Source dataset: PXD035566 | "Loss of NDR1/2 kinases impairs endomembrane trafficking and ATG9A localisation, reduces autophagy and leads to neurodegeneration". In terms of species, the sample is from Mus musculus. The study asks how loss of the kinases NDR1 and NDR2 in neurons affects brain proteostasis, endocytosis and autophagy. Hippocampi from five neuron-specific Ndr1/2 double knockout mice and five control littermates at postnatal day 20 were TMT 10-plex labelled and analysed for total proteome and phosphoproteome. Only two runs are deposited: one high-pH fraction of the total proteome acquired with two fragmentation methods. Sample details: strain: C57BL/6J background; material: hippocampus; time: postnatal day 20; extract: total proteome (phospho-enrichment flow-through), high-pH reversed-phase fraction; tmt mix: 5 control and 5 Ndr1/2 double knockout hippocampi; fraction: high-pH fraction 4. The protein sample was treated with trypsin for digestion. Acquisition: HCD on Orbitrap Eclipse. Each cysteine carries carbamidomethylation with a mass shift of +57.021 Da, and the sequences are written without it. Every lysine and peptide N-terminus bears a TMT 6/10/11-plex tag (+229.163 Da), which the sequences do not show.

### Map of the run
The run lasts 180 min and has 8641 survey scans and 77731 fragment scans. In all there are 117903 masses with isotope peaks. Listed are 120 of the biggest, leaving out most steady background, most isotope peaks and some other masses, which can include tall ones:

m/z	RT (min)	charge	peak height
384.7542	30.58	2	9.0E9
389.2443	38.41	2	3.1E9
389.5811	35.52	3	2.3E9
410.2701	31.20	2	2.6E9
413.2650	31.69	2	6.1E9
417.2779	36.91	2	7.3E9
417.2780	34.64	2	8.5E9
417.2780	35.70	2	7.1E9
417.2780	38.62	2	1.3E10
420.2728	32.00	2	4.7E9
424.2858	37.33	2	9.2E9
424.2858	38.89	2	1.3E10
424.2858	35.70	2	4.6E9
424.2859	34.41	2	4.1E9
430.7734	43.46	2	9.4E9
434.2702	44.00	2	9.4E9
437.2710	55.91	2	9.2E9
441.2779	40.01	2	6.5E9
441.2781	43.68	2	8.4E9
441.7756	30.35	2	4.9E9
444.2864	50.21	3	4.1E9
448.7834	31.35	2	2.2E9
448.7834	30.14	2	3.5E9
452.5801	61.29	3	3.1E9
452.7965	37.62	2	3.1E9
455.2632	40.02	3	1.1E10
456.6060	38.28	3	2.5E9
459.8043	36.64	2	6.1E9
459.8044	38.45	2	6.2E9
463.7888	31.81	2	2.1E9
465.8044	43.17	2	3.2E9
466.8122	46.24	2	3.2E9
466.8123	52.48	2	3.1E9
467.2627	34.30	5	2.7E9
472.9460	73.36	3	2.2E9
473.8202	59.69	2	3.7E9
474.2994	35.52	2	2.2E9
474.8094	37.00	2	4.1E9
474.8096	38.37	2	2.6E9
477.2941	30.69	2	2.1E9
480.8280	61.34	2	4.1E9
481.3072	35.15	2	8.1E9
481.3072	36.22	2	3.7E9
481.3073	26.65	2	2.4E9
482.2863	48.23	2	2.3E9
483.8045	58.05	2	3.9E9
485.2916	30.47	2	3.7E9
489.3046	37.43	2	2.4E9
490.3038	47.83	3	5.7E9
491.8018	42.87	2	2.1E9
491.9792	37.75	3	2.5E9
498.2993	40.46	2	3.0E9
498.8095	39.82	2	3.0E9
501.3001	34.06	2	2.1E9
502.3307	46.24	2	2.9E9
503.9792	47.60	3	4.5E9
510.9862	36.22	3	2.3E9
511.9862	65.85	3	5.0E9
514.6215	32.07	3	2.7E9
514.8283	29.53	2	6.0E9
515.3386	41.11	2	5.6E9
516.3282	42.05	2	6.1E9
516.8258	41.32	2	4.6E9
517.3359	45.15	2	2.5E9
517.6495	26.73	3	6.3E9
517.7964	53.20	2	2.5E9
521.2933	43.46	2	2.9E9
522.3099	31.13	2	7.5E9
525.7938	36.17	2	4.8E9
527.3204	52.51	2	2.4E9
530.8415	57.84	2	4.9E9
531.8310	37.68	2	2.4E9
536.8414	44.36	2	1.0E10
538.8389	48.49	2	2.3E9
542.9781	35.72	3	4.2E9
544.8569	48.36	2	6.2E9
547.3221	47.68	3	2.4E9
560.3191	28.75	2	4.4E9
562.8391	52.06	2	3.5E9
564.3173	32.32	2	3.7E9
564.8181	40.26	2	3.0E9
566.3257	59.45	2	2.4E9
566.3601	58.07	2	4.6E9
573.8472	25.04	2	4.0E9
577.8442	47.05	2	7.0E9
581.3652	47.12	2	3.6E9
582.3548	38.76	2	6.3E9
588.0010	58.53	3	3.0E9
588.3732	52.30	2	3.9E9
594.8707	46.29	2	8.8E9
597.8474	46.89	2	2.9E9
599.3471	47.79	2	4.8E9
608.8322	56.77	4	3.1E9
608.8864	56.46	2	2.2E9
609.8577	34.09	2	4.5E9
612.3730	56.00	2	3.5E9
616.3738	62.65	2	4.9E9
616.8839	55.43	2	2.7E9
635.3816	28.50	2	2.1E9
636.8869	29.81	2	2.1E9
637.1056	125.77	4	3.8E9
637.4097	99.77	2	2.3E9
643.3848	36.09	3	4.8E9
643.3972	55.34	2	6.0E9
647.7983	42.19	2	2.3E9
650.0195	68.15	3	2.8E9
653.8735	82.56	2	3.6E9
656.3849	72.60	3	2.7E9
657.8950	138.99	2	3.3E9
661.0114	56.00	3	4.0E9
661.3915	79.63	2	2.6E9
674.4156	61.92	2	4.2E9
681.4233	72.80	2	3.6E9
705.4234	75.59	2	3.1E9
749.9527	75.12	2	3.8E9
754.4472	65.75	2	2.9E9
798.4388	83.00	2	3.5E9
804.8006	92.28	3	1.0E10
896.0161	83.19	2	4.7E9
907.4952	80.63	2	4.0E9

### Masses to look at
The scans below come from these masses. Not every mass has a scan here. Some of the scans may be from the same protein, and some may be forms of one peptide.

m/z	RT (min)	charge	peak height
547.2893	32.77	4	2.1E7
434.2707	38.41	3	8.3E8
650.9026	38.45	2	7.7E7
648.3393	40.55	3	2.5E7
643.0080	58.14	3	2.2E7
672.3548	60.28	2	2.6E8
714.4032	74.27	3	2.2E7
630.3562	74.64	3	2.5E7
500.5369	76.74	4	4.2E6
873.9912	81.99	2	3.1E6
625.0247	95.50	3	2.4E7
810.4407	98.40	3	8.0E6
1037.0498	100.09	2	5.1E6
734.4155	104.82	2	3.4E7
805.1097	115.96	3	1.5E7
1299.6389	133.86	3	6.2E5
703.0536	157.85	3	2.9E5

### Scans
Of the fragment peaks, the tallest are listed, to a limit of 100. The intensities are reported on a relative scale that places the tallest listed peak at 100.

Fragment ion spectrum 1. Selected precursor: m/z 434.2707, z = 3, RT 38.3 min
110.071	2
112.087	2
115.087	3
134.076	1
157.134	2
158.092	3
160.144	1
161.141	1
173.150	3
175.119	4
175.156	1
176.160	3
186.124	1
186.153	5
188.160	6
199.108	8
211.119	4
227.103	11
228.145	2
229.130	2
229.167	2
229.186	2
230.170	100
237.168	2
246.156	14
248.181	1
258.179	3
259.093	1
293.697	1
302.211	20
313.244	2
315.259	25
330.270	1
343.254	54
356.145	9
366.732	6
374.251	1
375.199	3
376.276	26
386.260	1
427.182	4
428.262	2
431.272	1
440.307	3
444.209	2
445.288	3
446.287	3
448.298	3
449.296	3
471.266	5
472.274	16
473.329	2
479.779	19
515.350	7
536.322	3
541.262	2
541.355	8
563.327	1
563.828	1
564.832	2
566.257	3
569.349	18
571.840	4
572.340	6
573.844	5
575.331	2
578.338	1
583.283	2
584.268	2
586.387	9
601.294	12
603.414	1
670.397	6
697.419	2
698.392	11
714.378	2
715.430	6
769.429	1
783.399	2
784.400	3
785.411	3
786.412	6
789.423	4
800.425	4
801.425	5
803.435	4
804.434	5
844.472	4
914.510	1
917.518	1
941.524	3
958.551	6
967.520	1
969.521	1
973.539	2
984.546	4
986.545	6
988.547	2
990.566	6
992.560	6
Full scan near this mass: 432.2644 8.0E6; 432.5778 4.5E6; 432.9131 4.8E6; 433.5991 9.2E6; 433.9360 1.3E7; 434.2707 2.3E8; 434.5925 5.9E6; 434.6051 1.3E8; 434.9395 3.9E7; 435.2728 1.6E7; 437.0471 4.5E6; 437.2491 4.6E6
Labelled peaks: 112.087 immonium R-NH3; 230.170 tag ion; 258.179 y2-NH3(2+); 293.697 y3-NH3(2+); 302.211 y3(2+); 315.259 a1; 343.254 b1; 356.145 internal-PEE; 366.732 y4(2+); 376.276 y1; 427.182 internal-PEEA; 440.307 b2; 471.266 y6-NH3(2+); 479.779 y6(2+); 515.350 y2-NH3; 541.355 a3; 569.349 b3; 583.283 internal-PEEAR; 586.387 y3-NH3; 603.414 y3; 670.397 a4; 698.392 b4; 715.430 y4-NH3; 769.429 b5; 844.472 y5-NH3; 941.524 y6-NH3; 958.551 y6
Suggested sequence: LPEEARK
Confidence: firm
Source protein: Glucose-6-phosphate isomerase (Gpi, P06745)

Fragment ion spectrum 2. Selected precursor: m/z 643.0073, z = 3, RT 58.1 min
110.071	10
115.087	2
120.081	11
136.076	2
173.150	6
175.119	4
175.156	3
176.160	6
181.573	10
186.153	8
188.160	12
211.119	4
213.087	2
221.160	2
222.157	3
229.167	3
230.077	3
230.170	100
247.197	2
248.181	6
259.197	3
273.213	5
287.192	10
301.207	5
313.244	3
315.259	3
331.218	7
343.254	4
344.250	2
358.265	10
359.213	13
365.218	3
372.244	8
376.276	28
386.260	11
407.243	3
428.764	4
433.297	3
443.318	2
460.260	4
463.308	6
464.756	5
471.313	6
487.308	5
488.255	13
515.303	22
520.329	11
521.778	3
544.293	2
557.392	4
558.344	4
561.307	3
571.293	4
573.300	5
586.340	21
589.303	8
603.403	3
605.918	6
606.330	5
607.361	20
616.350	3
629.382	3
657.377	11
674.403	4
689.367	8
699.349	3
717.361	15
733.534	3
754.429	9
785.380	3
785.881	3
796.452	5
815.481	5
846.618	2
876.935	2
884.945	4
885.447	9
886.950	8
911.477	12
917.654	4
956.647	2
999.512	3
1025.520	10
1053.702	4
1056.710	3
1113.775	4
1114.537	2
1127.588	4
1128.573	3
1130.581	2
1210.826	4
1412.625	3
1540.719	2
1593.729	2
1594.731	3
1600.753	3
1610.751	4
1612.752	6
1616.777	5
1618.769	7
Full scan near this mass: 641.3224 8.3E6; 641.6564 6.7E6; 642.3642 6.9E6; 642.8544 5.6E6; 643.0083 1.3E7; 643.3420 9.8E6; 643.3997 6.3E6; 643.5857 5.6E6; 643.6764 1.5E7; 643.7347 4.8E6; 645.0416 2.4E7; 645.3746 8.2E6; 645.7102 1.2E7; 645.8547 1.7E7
Labelled peaks: 120.081 immonium F; 230.170 tag ion; 259.197 a1; 287.192 b1; 358.265 a2; 376.276 y1; 386.260 b2; 407.243 b6(2+); 463.308 y2; 464.756 b7(2+); 487.308 a3; 515.303 b3; 520.329 y3; 521.778 b8(2+); 558.344 a4; 586.340 b4; 607.361 y4; 629.382 a5; 657.377 b5; 754.429 y5; 796.452 b6-NH3; 911.477 b7-NH3; 999.512 y7; 1025.520 b8-NH3; 1114.537 y8
Suggested sequence: GVEAARDNMFSGSK
Confidence: firm
Source protein: Glucose-6-phosphate isomerase (Gpi, P06745)
Likely co-fragmented peptide: EETQPPVALKK, 3+, precursor 643.07. Ions: 488.255 b2; 589.303 b3; 717.361 b4; 733.534 y2; 846.618 y3; 917.654 y4; 1113.775 y6; 1210.826 y7

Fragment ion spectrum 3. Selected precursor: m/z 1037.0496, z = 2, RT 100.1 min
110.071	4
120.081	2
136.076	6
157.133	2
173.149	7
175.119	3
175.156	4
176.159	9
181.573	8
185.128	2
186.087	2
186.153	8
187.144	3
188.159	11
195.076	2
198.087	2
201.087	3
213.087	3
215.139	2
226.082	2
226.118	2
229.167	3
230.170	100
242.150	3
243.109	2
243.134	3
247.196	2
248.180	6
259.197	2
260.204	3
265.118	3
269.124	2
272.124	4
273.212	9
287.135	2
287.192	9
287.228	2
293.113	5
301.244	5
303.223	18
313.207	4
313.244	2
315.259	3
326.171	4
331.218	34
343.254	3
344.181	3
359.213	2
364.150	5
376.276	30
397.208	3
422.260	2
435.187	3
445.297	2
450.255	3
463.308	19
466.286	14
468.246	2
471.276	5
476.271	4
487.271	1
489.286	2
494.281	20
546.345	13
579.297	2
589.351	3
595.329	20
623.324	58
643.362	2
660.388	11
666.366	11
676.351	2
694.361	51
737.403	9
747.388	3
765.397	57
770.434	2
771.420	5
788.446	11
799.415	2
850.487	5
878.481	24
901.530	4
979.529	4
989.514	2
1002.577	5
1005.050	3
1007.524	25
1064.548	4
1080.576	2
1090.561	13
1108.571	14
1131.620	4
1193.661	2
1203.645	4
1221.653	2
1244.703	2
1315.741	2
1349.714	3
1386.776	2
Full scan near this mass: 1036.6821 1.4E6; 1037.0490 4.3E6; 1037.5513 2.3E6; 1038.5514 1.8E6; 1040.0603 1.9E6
Labelled peaks: 136.076 immonium Y; 157.133 internal-AL-CO; 185.128 internal-AL; 187.144 internal-TI-CO; 201.087 internal-EA; 215.139 internal-TI; 230.170 tag ion; 242.150 internal-IQ; 243.109 internal-QN; 243.134 internal-LE; 265.118 internal-YE-CO; 272.124 internal-EAA; 293.113 internal-YE; 303.223 a1; 326.171 internal-LET-H2O; 331.218 b1; 344.181 internal-LET; 364.150 internal-YEA; 376.276 y1; 435.187 internal-YEAA; 445.297 y2-H2O; 463.308 y2; 466.286 a2; 476.271 b2-H2O; 494.281 b2; 546.345 y3-CH4SO; 595.329 a3; 623.324 b3; 660.388 y4-CH4SO; 666.366 a4; 676.351 b4-H2O; 694.361 b4; 737.403 a5; 747.388 b5-H2O; 765.397 b5; 788.446 y5-CH4SO; 850.487 a6; 878.481 b6; 901.530 y6-CH4SO; 979.529 a7; 989.514 b7-H2O; 1002.577 y7-CH4SO; 1005.050 precursor-CH4SO(2+); 1007.524 b7; 1080.576 a8; 1090.561 b8-H2O; 1108.571 b8; 1131.620 y8-CH4SO; 1193.661 a9; 1203.645 b9-H2O; 1221.653 b9; 1244.703 y9-CH4SO; 1315.741 y10-CH4SO; 1349.714 b10; 1386.776 y11-CH4SO
Suggested sequence: TYEAALETIQNM(ox)SK
Confidence: firm
Source protein: 26S proteasome non-ATPase regulatory subunit 11 (Psmd11, Q8BG32)

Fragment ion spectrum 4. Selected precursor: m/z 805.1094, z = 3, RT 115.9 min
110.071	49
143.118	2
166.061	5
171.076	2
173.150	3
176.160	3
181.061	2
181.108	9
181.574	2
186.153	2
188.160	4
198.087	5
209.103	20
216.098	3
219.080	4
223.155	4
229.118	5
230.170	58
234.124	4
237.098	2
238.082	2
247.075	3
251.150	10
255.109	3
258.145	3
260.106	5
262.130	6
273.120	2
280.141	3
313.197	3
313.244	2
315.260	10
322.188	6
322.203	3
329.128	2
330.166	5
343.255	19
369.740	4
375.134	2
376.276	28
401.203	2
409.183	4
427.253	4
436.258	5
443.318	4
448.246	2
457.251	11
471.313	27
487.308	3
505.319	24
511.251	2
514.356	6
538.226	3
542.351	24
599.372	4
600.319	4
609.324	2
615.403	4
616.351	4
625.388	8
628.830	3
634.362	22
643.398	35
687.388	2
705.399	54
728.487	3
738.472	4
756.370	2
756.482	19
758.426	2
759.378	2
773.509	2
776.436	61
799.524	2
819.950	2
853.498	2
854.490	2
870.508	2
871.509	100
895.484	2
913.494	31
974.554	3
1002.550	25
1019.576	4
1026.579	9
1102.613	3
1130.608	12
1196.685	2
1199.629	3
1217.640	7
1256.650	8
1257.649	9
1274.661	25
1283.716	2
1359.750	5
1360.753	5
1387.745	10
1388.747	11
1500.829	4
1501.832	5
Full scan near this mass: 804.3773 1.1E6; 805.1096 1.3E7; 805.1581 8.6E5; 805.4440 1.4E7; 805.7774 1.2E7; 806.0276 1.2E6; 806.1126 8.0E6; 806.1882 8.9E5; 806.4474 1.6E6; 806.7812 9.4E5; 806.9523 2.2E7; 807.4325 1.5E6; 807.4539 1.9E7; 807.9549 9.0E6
Labelled peaks: 110.071 immonium H; 181.108 internal-HA-CO; 198.087 internal-QS-H2O; 209.103 internal-HA; 216.098 internal-QS; 219.080 internal-DM-CO; 223.155 internal-IH-CO; 229.118 internal-LD; 230.170 tag ion; 247.075 internal-DM; 251.150 internal-IH; 255.109 internal-QSG-H2O; 258.145 internal-SGI; 260.106 internal-MQ; 273.120 internal-QSG; 280.141 internal-HAA; 315.260 a1; 322.188 internal-IHA; 330.166 internal-TLD; 343.255 b1; 375.134 internal-DMQ; 376.276 y1; 401.203 internal-ATLD; 409.183 internal-HAAE; 443.318 a2; 448.246 y6-H2O(2+); 457.251 y6(2+); 471.313 b2; 487.308 y2-H2O; 505.319 y2; 514.356 a3; 542.351 b3; 615.403 a4; 616.351 y3-H2O; 625.388 b4-H2O; 634.362 y3; 643.398 b4; 687.388 y4-H2O; 705.399 y4; 728.487 a5; 738.472 b5-H2O; 756.482 b5; 758.426 y5-H2O; 776.436 y5; 853.498 b6-H2O; 854.490 b6-NH3; 871.509 b6; 895.484 y6-H2O; 913.494 y6; 974.554 a7; 1002.550 b7; 1026.579 y7; 1102.613 a8; 1130.608 b8; 1196.685 y9; 1199.629 b9-H2O; 1217.640 b9; 1256.650 b10-H2O; 1257.649 b10-H2O+i; 1274.661 b10; 1283.716 y10; 1359.750 a11; 1360.753 a11+i; 1387.745 b11; 1388.747 b11+i; 1500.829 b12; 1501.832 b12+i
Suggested sequence: LQATLDMQSGIIHAAEEK
Confidence: firm
Source protein: 26S proteasome non-ATPase regulatory subunit 11 (Psmd11, Q8BG32)

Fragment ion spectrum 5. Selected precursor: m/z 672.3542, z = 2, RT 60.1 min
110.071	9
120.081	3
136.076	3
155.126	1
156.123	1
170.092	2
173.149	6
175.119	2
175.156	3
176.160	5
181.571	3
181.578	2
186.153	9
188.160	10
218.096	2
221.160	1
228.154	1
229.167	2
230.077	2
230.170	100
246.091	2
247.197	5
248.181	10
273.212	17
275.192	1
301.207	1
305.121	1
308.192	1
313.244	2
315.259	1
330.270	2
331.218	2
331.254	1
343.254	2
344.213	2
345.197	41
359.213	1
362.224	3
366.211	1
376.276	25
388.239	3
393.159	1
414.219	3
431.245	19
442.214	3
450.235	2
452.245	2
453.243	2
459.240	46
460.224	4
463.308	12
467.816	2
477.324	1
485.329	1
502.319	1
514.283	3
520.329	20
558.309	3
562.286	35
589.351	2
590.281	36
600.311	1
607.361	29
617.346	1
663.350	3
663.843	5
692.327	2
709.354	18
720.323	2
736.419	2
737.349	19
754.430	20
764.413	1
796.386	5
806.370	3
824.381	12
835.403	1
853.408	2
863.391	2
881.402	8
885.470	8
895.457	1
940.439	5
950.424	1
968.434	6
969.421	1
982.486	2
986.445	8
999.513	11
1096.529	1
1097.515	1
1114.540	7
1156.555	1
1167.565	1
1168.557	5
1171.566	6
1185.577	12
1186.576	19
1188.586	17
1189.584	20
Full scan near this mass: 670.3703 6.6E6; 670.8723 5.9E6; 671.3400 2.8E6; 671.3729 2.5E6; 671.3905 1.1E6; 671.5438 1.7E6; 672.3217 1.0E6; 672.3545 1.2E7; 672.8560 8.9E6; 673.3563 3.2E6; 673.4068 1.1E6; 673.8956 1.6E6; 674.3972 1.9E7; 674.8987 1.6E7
Against scan 2, this peptide measures about 583.31 Da lighter. The peaks in common include scan 2's y1, y2, y3, y4, y5 and y7.
Labelled peaks: 120.081 immonium F; 218.096 internal-NM-CO; 230.170 tag ion; 246.091 internal-NM; 345.197 b1; 376.276 y1; 393.159 internal-NMF; 431.245 a2; 442.214 b2-NH3; 459.240 b2; 463.308 y2; 502.319 y3-H2O; 520.329 y3; 562.286 a3; 589.351 y4-H2O; 590.281 b3; 607.361 y4; 663.350 precursor-H2O(2+); 663.843 precursor-NH3(2+); 709.354 a4; 720.323 b4-NH3; 736.419 y5-H2O; 737.349 b4; 754.430 y5; 796.386 a5; 806.370 b5-H2O; 824.381 b5; 853.408 a6; 863.391 b6-H2O; 881.402 b6; 885.470 y6; 940.439 a7; 950.424 b7-H2O; 968.434 b7; 982.486 y7-NH3; 999.513 y7
Suggested sequence: DNMFSGSK
Confidence: firm
Source protein: Glucose-6-phosphate isomerase (Gpi, P06745)

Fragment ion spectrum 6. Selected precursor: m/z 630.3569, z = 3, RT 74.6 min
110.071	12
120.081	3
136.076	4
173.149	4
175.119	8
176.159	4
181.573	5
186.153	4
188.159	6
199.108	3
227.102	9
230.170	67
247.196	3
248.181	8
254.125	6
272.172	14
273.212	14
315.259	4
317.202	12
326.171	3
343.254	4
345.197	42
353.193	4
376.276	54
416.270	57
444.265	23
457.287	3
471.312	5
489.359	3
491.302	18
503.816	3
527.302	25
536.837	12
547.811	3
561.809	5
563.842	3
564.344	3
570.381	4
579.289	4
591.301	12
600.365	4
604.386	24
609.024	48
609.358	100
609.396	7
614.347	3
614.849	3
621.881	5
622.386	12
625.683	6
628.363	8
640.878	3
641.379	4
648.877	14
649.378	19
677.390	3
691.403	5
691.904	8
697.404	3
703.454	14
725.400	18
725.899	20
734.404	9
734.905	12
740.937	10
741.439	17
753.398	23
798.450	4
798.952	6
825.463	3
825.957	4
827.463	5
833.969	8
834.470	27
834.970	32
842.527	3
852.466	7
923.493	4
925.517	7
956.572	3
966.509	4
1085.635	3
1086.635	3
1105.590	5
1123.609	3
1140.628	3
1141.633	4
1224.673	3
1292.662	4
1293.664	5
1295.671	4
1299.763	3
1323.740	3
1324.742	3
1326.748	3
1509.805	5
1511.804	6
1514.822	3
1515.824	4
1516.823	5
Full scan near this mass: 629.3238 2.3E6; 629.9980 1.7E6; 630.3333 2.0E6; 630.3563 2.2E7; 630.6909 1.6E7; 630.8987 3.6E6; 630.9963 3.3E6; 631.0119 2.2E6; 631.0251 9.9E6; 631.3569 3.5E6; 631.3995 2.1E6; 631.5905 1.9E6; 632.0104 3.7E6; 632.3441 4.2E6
Labelled peaks: 230.170 tag ion; 317.202 a1; 326.171 internal-PEV; 345.197 b1; 376.276 y1; 416.270 a2; 444.265 b2; 491.302 y2; 527.302 b3-CH4SO; 536.837 y7(2+); 591.301 b3; 604.386 y3; 609.024 precursor-CH4SO(3+); 609.358 precursor-CH4SO(3+)+i; 640.878 y9-H2O(2+); 641.379 y9-H2O(2+)+i; 703.454 y4; 753.398 b5-CH4SO; 842.527 y5-NH3; 852.466 b6-CH4SO; 956.572 y6-NH3; 966.509 b7-CH4SO
Suggested sequence: DVM(ox)PEVNRVLDK
Confidence: firm
Source protein: Glucose-6-phosphate isomerase (Gpi, P06745)

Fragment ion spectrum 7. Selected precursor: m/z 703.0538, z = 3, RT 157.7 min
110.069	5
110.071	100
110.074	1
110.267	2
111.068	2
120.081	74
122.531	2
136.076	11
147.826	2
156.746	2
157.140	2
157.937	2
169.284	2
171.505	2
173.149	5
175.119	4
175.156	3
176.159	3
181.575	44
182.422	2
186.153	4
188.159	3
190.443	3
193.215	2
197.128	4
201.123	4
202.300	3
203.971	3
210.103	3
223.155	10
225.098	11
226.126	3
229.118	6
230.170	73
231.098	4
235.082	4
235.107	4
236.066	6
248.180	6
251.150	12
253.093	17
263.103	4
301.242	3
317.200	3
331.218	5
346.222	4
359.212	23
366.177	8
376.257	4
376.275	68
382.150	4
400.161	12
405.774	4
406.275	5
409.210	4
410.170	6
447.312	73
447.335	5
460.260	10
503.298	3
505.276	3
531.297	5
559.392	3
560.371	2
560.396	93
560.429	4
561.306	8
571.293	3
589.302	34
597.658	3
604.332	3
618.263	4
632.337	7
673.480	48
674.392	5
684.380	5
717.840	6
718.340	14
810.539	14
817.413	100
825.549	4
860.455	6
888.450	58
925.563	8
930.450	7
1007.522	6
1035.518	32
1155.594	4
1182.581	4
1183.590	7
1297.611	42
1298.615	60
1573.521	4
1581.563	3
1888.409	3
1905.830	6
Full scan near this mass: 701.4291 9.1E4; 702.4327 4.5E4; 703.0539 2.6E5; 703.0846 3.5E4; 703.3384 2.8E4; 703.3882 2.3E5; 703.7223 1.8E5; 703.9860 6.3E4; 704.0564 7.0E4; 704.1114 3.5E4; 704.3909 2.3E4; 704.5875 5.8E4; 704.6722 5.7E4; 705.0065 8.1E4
Labelled peaks: 110.071 immonium H; 120.081 immonium F; 201.123 internal-LD-CO; 223.155 internal-HL-CO; 225.098 internal-DH-CO; 229.118 internal-LD; 230.170 tag ion; 231.098 internal-TE; 235.107 internal-FD-CO; 251.150 internal-HL; 253.093 internal-DH; 263.103 internal-FD; 331.218 a1; 359.212 b1; 366.177 internal-DHL; 376.275 y1; 400.161 internal-FDH; 405.774 y5(2+); 410.170 internal-FFD; 447.312 y2; 460.260 b2; 560.396 y3; 561.306 a3; 571.293 b3-H2O; 589.302 b3; 673.480 y4; 684.380 b4-H2O; 717.840 b10(2+); 810.539 y5; 817.413 b5; 860.455 a6; 888.450 b6; 925.563 y6; 1007.522 a7; 1035.518 b7; 1182.581 b8; 1297.611 b9; 1298.615 b9+i
Suggested sequence: ETELDAFFDHLLAK
Confidence: firm
Source protein: Secretagogin (Scgn, Q91WD9)

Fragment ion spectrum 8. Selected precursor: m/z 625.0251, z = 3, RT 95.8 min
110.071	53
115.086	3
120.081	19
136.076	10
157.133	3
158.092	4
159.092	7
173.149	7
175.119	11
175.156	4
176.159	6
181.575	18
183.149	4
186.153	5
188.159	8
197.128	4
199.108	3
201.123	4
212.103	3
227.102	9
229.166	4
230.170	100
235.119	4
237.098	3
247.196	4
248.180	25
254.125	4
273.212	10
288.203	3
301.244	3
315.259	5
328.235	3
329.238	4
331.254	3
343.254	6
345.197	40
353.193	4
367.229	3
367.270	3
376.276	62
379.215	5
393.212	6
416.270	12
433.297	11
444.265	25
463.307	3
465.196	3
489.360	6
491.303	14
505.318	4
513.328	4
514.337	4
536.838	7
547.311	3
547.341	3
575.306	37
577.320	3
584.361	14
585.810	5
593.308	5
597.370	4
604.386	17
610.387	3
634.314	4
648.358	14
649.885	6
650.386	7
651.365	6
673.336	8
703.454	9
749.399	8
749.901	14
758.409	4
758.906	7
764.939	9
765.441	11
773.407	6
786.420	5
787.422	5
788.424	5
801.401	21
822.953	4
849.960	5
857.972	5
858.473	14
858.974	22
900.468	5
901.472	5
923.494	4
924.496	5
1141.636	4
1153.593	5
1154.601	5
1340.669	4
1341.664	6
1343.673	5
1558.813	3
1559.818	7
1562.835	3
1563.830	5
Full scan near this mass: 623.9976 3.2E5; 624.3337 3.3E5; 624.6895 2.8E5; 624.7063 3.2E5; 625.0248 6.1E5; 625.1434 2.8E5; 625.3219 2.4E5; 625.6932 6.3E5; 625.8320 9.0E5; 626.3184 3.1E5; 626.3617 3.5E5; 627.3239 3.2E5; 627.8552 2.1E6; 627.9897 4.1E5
Relative to scan 6, this peptide measures about 16.00 Da lighter. Recurring here: that scan's b1, b2, y1, y2, y3, y4 and y7(2+). Shifted by that mass: scan 6's b3 to 575.306.
Labelled peaks: 230.170 tag ion; 345.197 b1; 376.276 y1; 416.270 a2; 444.265 b2; 491.303 y2; 536.838 y7(2+); 547.311 a3; 575.306 b3; 585.810 b8(2+); 604.386 y3; 649.885 y9(2+); 650.386 y9(2+)+i; 703.454 y4; 749.399 b11(2+); 749.901 b11(2+)+i; 764.939 y11(2+); 765.441 y11(2+)+i; 773.407 a5; 801.401 b5; 900.468 b6; 901.472 b6+i; 1153.593 b8-NH3; 1154.601 b8-NH3+i
Suggested sequence: DVMPEVNRVLDK
Confidence: firm
Source protein: Glucose-6-phosphate isomerase (Gpi, P06745)

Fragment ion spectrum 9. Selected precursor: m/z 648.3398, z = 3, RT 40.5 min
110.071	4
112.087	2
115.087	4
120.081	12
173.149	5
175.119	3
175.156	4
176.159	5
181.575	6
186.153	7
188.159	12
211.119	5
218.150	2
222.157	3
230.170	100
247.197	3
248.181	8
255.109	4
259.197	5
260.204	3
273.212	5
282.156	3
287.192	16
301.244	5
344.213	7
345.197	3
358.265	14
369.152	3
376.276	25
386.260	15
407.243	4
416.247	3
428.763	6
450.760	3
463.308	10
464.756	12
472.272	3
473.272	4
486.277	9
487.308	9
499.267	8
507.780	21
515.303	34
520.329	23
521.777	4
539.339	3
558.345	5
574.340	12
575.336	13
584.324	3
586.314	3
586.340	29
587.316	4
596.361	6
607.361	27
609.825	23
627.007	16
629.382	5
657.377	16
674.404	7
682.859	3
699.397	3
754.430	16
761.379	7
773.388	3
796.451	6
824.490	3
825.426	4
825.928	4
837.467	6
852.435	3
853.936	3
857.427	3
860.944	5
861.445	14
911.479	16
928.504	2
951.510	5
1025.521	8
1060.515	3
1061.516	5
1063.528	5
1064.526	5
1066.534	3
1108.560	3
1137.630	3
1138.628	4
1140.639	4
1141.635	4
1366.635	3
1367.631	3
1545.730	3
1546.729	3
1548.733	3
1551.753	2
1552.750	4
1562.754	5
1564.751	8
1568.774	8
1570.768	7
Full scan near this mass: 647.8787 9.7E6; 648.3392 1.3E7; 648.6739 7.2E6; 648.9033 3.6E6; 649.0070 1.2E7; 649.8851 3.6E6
Relative to scan 2, this peptide measures about 16.00 Da heavier. The peaks in common include scan 2's b6(2+), b7(2+), b8(2+), y1, y2, y3, y4 and y5.
Labelled peaks: 112.087 immonium R-NH3; 120.081 immonium F; 230.170 tag ion; 259.197 a1; 287.192 b1; 358.265 a2; 376.276 y1; 386.260 b2; 407.243 b6(2+); 463.308 y2; 464.756 b7(2+); 487.308 a3; 515.303 b3; 520.329 y3; 521.777 b8(2+); 558.345 a4; 586.340 b4; 607.361 y4; 627.007 precursor-CH4SO(3+); 629.382 a5; 657.377 b5; 754.430 y5; 796.451 b6-NH3; 837.467 y6-CH4SO; 911.479 b7-NH3; 928.504 b7; 951.510 y7-CH4SO; 1025.521 b8-NH3; 1066.534 y8-CH4SO
Suggested sequence: GVEAARDNM(ox)FSGSK
Confidence: firm
Source protein: Glucose-6-phosphate isomerase (Gpi, P06745)

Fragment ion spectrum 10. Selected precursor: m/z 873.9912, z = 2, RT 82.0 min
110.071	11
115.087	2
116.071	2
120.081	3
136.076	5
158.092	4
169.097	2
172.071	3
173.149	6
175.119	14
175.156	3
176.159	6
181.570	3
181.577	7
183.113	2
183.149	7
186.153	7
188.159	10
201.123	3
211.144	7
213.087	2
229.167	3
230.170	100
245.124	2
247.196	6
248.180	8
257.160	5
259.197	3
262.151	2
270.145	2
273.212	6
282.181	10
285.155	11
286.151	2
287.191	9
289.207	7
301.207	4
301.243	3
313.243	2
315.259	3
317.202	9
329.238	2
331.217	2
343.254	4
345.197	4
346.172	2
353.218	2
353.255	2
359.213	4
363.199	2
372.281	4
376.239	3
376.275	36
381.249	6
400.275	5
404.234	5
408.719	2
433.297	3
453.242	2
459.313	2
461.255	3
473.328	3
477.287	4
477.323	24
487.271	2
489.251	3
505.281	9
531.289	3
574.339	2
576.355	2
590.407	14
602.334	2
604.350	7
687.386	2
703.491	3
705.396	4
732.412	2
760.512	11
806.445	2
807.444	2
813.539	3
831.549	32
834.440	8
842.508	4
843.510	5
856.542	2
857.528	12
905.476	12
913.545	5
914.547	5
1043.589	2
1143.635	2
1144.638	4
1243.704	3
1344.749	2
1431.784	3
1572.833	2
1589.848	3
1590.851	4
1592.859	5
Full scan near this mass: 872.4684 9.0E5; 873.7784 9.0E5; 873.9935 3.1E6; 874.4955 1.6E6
Labelled peaks: 158.092 y1-NH3; 175.119 y1; 230.170 tag ion; 245.124 y2-NH3; 262.151 y2; 289.207 a1; 317.202 b1; 346.172 y3-NH3; 363.199 y3; 376.239 a2; 404.234 b2; 477.287 a3; 487.271 b3-H2O; 505.281 b3; 576.355 a4; 604.350 b4; 687.386 b5-H2O; 705.396 b5; 806.445 a6; 834.440 b6; 842.508 y8; 843.510 y8+i; 905.476 b7; 913.545 y9; 914.547 y9+i; 1143.635 y11
Suggested sequence: SSTVTEAPIAVVTSR
Confidence: firm
Source protein: Serine/threonine-protein kinase Nek9 (Nek9, Q8K1R7)

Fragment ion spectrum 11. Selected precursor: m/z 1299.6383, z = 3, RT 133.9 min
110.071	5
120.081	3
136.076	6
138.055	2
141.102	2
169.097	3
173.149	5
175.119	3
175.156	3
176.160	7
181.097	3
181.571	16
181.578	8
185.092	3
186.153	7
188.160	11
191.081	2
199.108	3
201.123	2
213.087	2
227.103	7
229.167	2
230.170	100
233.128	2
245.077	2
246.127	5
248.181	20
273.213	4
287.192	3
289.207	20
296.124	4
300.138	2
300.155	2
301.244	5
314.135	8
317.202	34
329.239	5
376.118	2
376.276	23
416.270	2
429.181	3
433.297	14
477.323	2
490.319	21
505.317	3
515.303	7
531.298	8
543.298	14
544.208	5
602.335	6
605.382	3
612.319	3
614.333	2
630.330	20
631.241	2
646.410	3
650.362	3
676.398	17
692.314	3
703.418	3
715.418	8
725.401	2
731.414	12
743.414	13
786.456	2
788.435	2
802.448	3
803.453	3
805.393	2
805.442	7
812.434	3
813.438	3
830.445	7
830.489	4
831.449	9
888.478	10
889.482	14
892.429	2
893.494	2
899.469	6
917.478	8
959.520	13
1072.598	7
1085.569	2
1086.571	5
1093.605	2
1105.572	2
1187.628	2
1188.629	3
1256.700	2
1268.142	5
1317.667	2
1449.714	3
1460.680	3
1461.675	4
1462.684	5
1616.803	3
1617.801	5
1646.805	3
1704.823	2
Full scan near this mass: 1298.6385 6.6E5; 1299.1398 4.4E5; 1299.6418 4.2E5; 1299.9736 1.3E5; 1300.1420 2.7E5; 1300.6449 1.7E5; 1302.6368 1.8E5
Labelled peaks: none
Suggested sequence: unidentified
Seems to contain ions of: SPESLSSPAMEDLAM(ox)EWGGK, 2+, precursor 1298.64. Ions: 376.276 y1; 433.297 y2; 490.319 y3; 543.298 b3; 630.330 b4; 676.398 y4; 743.414 b5; 805.442 y5; 830.445 b6; 917.478 b7; 1085.569 b9; 1460.680 b12

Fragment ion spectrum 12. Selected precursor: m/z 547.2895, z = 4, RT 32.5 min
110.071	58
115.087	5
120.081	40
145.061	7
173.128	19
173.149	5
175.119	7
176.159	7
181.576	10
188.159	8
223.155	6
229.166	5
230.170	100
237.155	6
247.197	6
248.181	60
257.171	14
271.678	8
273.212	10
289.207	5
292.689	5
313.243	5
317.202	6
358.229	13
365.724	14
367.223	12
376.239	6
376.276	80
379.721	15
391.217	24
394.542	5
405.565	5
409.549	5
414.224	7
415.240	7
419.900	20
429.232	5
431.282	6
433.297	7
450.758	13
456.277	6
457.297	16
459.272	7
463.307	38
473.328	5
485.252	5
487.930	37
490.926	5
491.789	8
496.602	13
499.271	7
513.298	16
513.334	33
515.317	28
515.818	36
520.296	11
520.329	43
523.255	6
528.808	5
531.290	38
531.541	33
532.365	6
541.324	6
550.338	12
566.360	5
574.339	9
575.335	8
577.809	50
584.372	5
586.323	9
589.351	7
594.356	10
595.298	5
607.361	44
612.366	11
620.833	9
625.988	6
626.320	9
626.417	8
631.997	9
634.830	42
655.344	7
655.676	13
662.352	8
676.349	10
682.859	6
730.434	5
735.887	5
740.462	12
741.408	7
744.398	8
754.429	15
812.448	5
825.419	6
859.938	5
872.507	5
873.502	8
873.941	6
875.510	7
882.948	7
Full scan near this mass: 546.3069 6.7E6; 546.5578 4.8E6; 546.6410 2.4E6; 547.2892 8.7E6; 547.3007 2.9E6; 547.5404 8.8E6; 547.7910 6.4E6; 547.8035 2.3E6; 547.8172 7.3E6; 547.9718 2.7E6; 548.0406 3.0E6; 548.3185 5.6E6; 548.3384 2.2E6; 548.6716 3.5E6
Against scan 9, this peptide measures about 243.13 Da heavier. Recurring here: that scan's y1, y2, y3, y4 and y5. Moved by the same mass, divided by the ion's charge: scan 9's b6(2+) to 528.808 (b8(2+) here), b7(2+) to 586.323 (b9(2+) here).
Labelled peaks: 120.081 immonium F; 223.155 y2-H2O(2+); 230.170 tag ion; 237.155 b2(2+); 289.207 a1; 317.202 b1; 376.276 y1; 379.721 b5(2+); 391.217 b9(3+); 415.240 b6(2+); 429.232 b10(3+); 450.758 b7(2+); 456.277 b2-NH3; 463.307 y2; 513.298 b3-NH3; 520.296 b8-NH3(2+); 520.329 y3; 528.808 b8(2+); 531.290 precursor-CH4SO(4+); 531.541 precursor-CH4SO(4+)+i; 577.809 b9-NH3(2+); 586.323 b9(2+); 589.351 y4-H2O; 607.361 y4; 612.366 b4-NH3; 634.830 b10-NH3(2+); 741.408 b5-NH3; 754.429 y5; 812.448 b6-NH3
Suggested sequence: SRGVEAARDNM(ox)FSGSK
Confidence: firm
Source protein: Glucose-6-phosphate isomerase (Gpi, P06745)

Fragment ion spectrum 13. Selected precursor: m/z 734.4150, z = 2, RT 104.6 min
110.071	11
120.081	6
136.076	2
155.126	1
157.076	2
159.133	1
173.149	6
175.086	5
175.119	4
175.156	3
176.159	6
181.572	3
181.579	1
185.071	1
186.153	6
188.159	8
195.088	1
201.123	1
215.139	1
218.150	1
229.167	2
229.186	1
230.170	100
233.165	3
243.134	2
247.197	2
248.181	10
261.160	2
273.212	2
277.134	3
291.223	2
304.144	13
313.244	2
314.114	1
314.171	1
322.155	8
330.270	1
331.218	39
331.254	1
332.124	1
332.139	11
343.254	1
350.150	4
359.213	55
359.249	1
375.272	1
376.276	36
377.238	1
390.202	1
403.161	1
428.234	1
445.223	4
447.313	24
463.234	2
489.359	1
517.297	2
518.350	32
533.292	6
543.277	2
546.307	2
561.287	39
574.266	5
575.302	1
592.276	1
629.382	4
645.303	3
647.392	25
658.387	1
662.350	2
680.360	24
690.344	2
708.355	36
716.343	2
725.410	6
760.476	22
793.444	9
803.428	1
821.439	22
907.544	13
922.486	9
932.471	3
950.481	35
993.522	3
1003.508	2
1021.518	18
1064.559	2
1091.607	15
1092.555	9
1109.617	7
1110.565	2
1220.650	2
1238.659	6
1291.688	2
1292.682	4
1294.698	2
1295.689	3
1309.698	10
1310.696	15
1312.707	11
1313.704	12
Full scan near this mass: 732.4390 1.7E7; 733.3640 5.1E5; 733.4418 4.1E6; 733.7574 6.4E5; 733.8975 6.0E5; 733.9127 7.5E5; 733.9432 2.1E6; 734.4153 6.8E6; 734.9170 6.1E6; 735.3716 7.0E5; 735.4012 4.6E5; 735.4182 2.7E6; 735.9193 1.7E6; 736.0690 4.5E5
Labelled peaks: 120.081 immonium F; 215.139 internal-LE-CO; 230.170 tag ion; 233.165 internal-FL-CO; 243.134 internal-LE; 261.160 internal-FL; 314.171 internal-LEA; 322.155 internal-W(ox)F-CO; 331.218 a1; 350.150 internal-W(ox)F; 359.213 b1; 359.249 y1-NH3; 376.276 y1; 390.202 internal-FLE; 447.313 y2; 463.234 internal-W(ox)FL; 518.350 y3; 533.292 a2; 543.277 b2-H2O; 546.307 y7-H2O(2+); 561.287 b2; 592.276 internal-W(ox)FLE; 629.382 y4-H2O; 647.392 y4; 680.360 a3; 690.344 b3-H2O; 708.355 b3; 725.410 precursor-H2O(2+); 760.476 y5; 793.444 a4; 803.428 b4-H2O; 821.439 b4; 907.544 y6; 922.486 a5; 932.471 b5-H2O; 950.481 b5; 993.522 a6; 1003.508 b6-H2O; 1021.518 b6; 1064.559 a7; 1091.607 y7-H2O; 1092.555 b7; 1109.617 y7
Suggested sequence: EW(ox)FLEAAK
Confidence: good
Source protein: Glucose-6-phosphate isomerase (Gpi, P06745)

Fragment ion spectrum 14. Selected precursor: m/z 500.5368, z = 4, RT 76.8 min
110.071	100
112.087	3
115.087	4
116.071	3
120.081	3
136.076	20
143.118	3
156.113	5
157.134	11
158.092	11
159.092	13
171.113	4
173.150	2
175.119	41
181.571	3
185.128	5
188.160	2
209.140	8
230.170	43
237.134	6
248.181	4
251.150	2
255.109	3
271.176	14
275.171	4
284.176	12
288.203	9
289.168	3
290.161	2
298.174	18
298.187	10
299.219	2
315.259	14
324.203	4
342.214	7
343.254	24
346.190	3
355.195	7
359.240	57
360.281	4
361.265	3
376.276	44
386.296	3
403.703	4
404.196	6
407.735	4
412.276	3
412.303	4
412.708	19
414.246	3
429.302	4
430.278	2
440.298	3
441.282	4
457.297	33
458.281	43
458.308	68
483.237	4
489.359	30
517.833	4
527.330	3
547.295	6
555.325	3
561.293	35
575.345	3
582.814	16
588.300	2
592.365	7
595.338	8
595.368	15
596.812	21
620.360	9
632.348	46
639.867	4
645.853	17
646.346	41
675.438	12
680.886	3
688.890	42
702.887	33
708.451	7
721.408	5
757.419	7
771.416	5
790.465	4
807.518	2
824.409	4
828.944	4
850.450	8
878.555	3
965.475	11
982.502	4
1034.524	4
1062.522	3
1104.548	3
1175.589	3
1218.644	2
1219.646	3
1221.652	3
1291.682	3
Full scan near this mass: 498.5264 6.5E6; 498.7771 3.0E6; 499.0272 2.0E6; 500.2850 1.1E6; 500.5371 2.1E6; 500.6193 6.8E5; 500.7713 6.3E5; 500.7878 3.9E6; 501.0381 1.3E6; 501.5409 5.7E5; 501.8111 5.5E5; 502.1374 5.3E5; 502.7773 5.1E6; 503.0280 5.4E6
Labelled peaks: 110.071 immonium H; 112.087 immonium R-NH3; 136.076 immonium Y; 143.118 internal-AV-CO; 157.134 internal-AL-CO; 158.092 y1-NH3; 171.113 internal-AV; 175.119 y1; 185.128 internal-AL; 209.140 internal-HV-CO; 230.170 tag ion; 237.134 internal-HV; 251.150 internal-LH; 271.176 y2-NH3; 288.203 y2; 298.187 y5(2+); 315.259 a1; 342.214 y3-NH3; 343.254 b1; 359.240 y3; 429.302 a2; 440.298 y4-H2O; 441.282 y4-NH3; 457.297 b2; 458.308 y4; 517.833 y9(2+); 561.293 b7(2+); 575.345 y10(2+); 588.300 b8-NH3(2+); 592.365 a3; 595.368 y5; 596.812 b8(2+); 620.360 b3; 639.867 y11(2+); 646.346 b9(2+); 702.887 b10(2+); 708.451 y6; 721.408 b4; 771.416 b11(2+); 807.518 y7; 828.944 y14(2+); 850.450 b5; 878.555 y8; 965.475 b6; 1104.548 b7-NH3; 1175.589 b8-NH3; 1291.682 b9
Suggested sequence: INYTEDRAVLHVALR
Confidence: firm
Source protein: Glucose-6-phosphate isomerase (Gpi, P06745) (or a close relative)

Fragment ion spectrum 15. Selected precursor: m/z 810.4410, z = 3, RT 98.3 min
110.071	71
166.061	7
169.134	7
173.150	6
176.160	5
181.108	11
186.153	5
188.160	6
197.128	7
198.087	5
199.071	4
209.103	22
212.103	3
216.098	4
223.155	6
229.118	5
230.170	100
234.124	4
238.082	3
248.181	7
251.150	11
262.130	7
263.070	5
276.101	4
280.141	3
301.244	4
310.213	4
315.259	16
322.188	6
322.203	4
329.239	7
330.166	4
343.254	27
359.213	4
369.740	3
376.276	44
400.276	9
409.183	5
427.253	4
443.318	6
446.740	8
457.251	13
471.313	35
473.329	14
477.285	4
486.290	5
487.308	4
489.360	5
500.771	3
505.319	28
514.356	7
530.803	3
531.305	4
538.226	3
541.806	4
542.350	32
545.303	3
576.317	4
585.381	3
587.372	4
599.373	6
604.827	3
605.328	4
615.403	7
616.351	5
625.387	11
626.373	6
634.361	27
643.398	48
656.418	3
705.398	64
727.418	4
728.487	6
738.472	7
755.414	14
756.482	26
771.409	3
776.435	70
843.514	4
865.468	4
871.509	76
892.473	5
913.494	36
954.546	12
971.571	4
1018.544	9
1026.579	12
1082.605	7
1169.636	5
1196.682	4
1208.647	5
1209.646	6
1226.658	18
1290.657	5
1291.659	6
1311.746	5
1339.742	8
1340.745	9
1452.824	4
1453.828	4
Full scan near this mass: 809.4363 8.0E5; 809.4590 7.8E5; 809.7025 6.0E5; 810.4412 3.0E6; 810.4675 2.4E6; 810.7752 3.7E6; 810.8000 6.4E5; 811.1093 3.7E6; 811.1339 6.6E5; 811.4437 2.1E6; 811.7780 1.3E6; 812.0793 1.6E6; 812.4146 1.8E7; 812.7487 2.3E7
Against scan 4, this peptide measures about 15.99 Da heavier. Shared peaks include that scan's y2, y3, y4, y5, y6, y6(2+), y7 and y9. Shifted by that mass: scan 4's b7 to 1018.544, b10 to 1290.657.
Labelled peaks: 110.071 immonium H; 181.108 internal-HA-CO; 198.087 internal-QS-H2O; 209.103 internal-HA; 216.098 internal-QS; 223.155 internal-IH-CO; 229.118 internal-LD; 230.170 tag ion; 251.150 internal-IH; 263.070 internal-DM(ox); 276.101 internal-M(ox)Q; 280.141 internal-HAA; 315.259 a1; 322.188 internal-IHA; 330.166 internal-TLD; 343.254 b1; 376.276 y1; 409.183 internal-HAAE; 443.318 a2; 457.251 y6(2+); 471.313 b2; 487.308 y2-H2O; 505.319 y2; 514.356 a3; 542.350 b3; 615.403 a4; 616.351 y3-H2O; 625.387 b4-H2O; 626.373 b4-NH3; 634.361 y3; 643.398 b4; 705.398 y4; 728.487 a5; 738.472 b5-H2O; 756.482 b5; 776.435 y5; 843.514 a6; 871.509 b6; 913.494 y6; 954.546 b7-CH4SO; 1018.544 b7; 1026.579 y7; 1082.605 b8-CH4SO; 1169.636 b9-CH4SO; 1196.682 y9; 1226.658 b10-CH4SO; 1290.657 b10; 1291.659 b10+i; 1339.742 b11-CH4SO; 1340.745 b11-CH4SO+i; 1452.824 b12-CH4SO; 1453.828 b12-CH4SO+i
Suggested sequence: LQATLDM(ox)QSGIIHAAEEK
Confidence: firm
Source protein: 26S proteasome non-ATPase regulatory subunit 11 (Psmd11, Q8BG32)

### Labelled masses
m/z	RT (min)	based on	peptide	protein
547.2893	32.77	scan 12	SRGVEAARDNM(ox)FSGSK	Gpi
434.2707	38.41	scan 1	LPEEARK	Gpi
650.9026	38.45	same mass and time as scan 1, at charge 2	LPEEARK	Gpi
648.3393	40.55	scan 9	GVEAARDNM(ox)FSGSK	Gpi
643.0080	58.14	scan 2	GVEAARDNMFSGSK	Gpi
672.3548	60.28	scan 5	DNMFSGSK	Gpi
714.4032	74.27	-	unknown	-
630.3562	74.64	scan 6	DVM(ox)PEVNRVLDK	Gpi
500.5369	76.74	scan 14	INYTEDRAVLHVALR	Gpi (or a close relative)
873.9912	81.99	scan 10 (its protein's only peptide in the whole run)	SSTVTEAPIAVVTSR	Nek9 (rests on one peptide)
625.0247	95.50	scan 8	DVMPEVNRVLDK	Gpi
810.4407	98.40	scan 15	LQATLDM(ox)QSGIIHAAEEK	Psmd11
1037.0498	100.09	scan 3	TYEAALETIQNM(ox)SK	Psmd11
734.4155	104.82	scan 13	EW(ox)FLEAAK	Gpi
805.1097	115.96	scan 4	LQATLDMQSGIIHAAEEK	Psmd11
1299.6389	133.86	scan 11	unknown	-
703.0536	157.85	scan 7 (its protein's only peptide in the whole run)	ETELDAFFDHLLAK	Scgn (rests on one peptide)

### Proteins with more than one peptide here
- Scans 1, 2, 5, 6, 8, 9, 12, 13 and 14: 7 peptides of Glucose-6-phosphate isomerase (Gpi, P06745). These scans cover residues 74-104, 117-128, 227-234 and 441-447 of its 558 residues. 1 of the peptides could also come from a close relative.
- Scans 3, 4 and 15: 2 peptides of 26S proteasome non-ATPase regulatory subunit 11 (Psmd11, Q8BG32). These scans cover residues 206-223 and 396-409 of its 422 residues.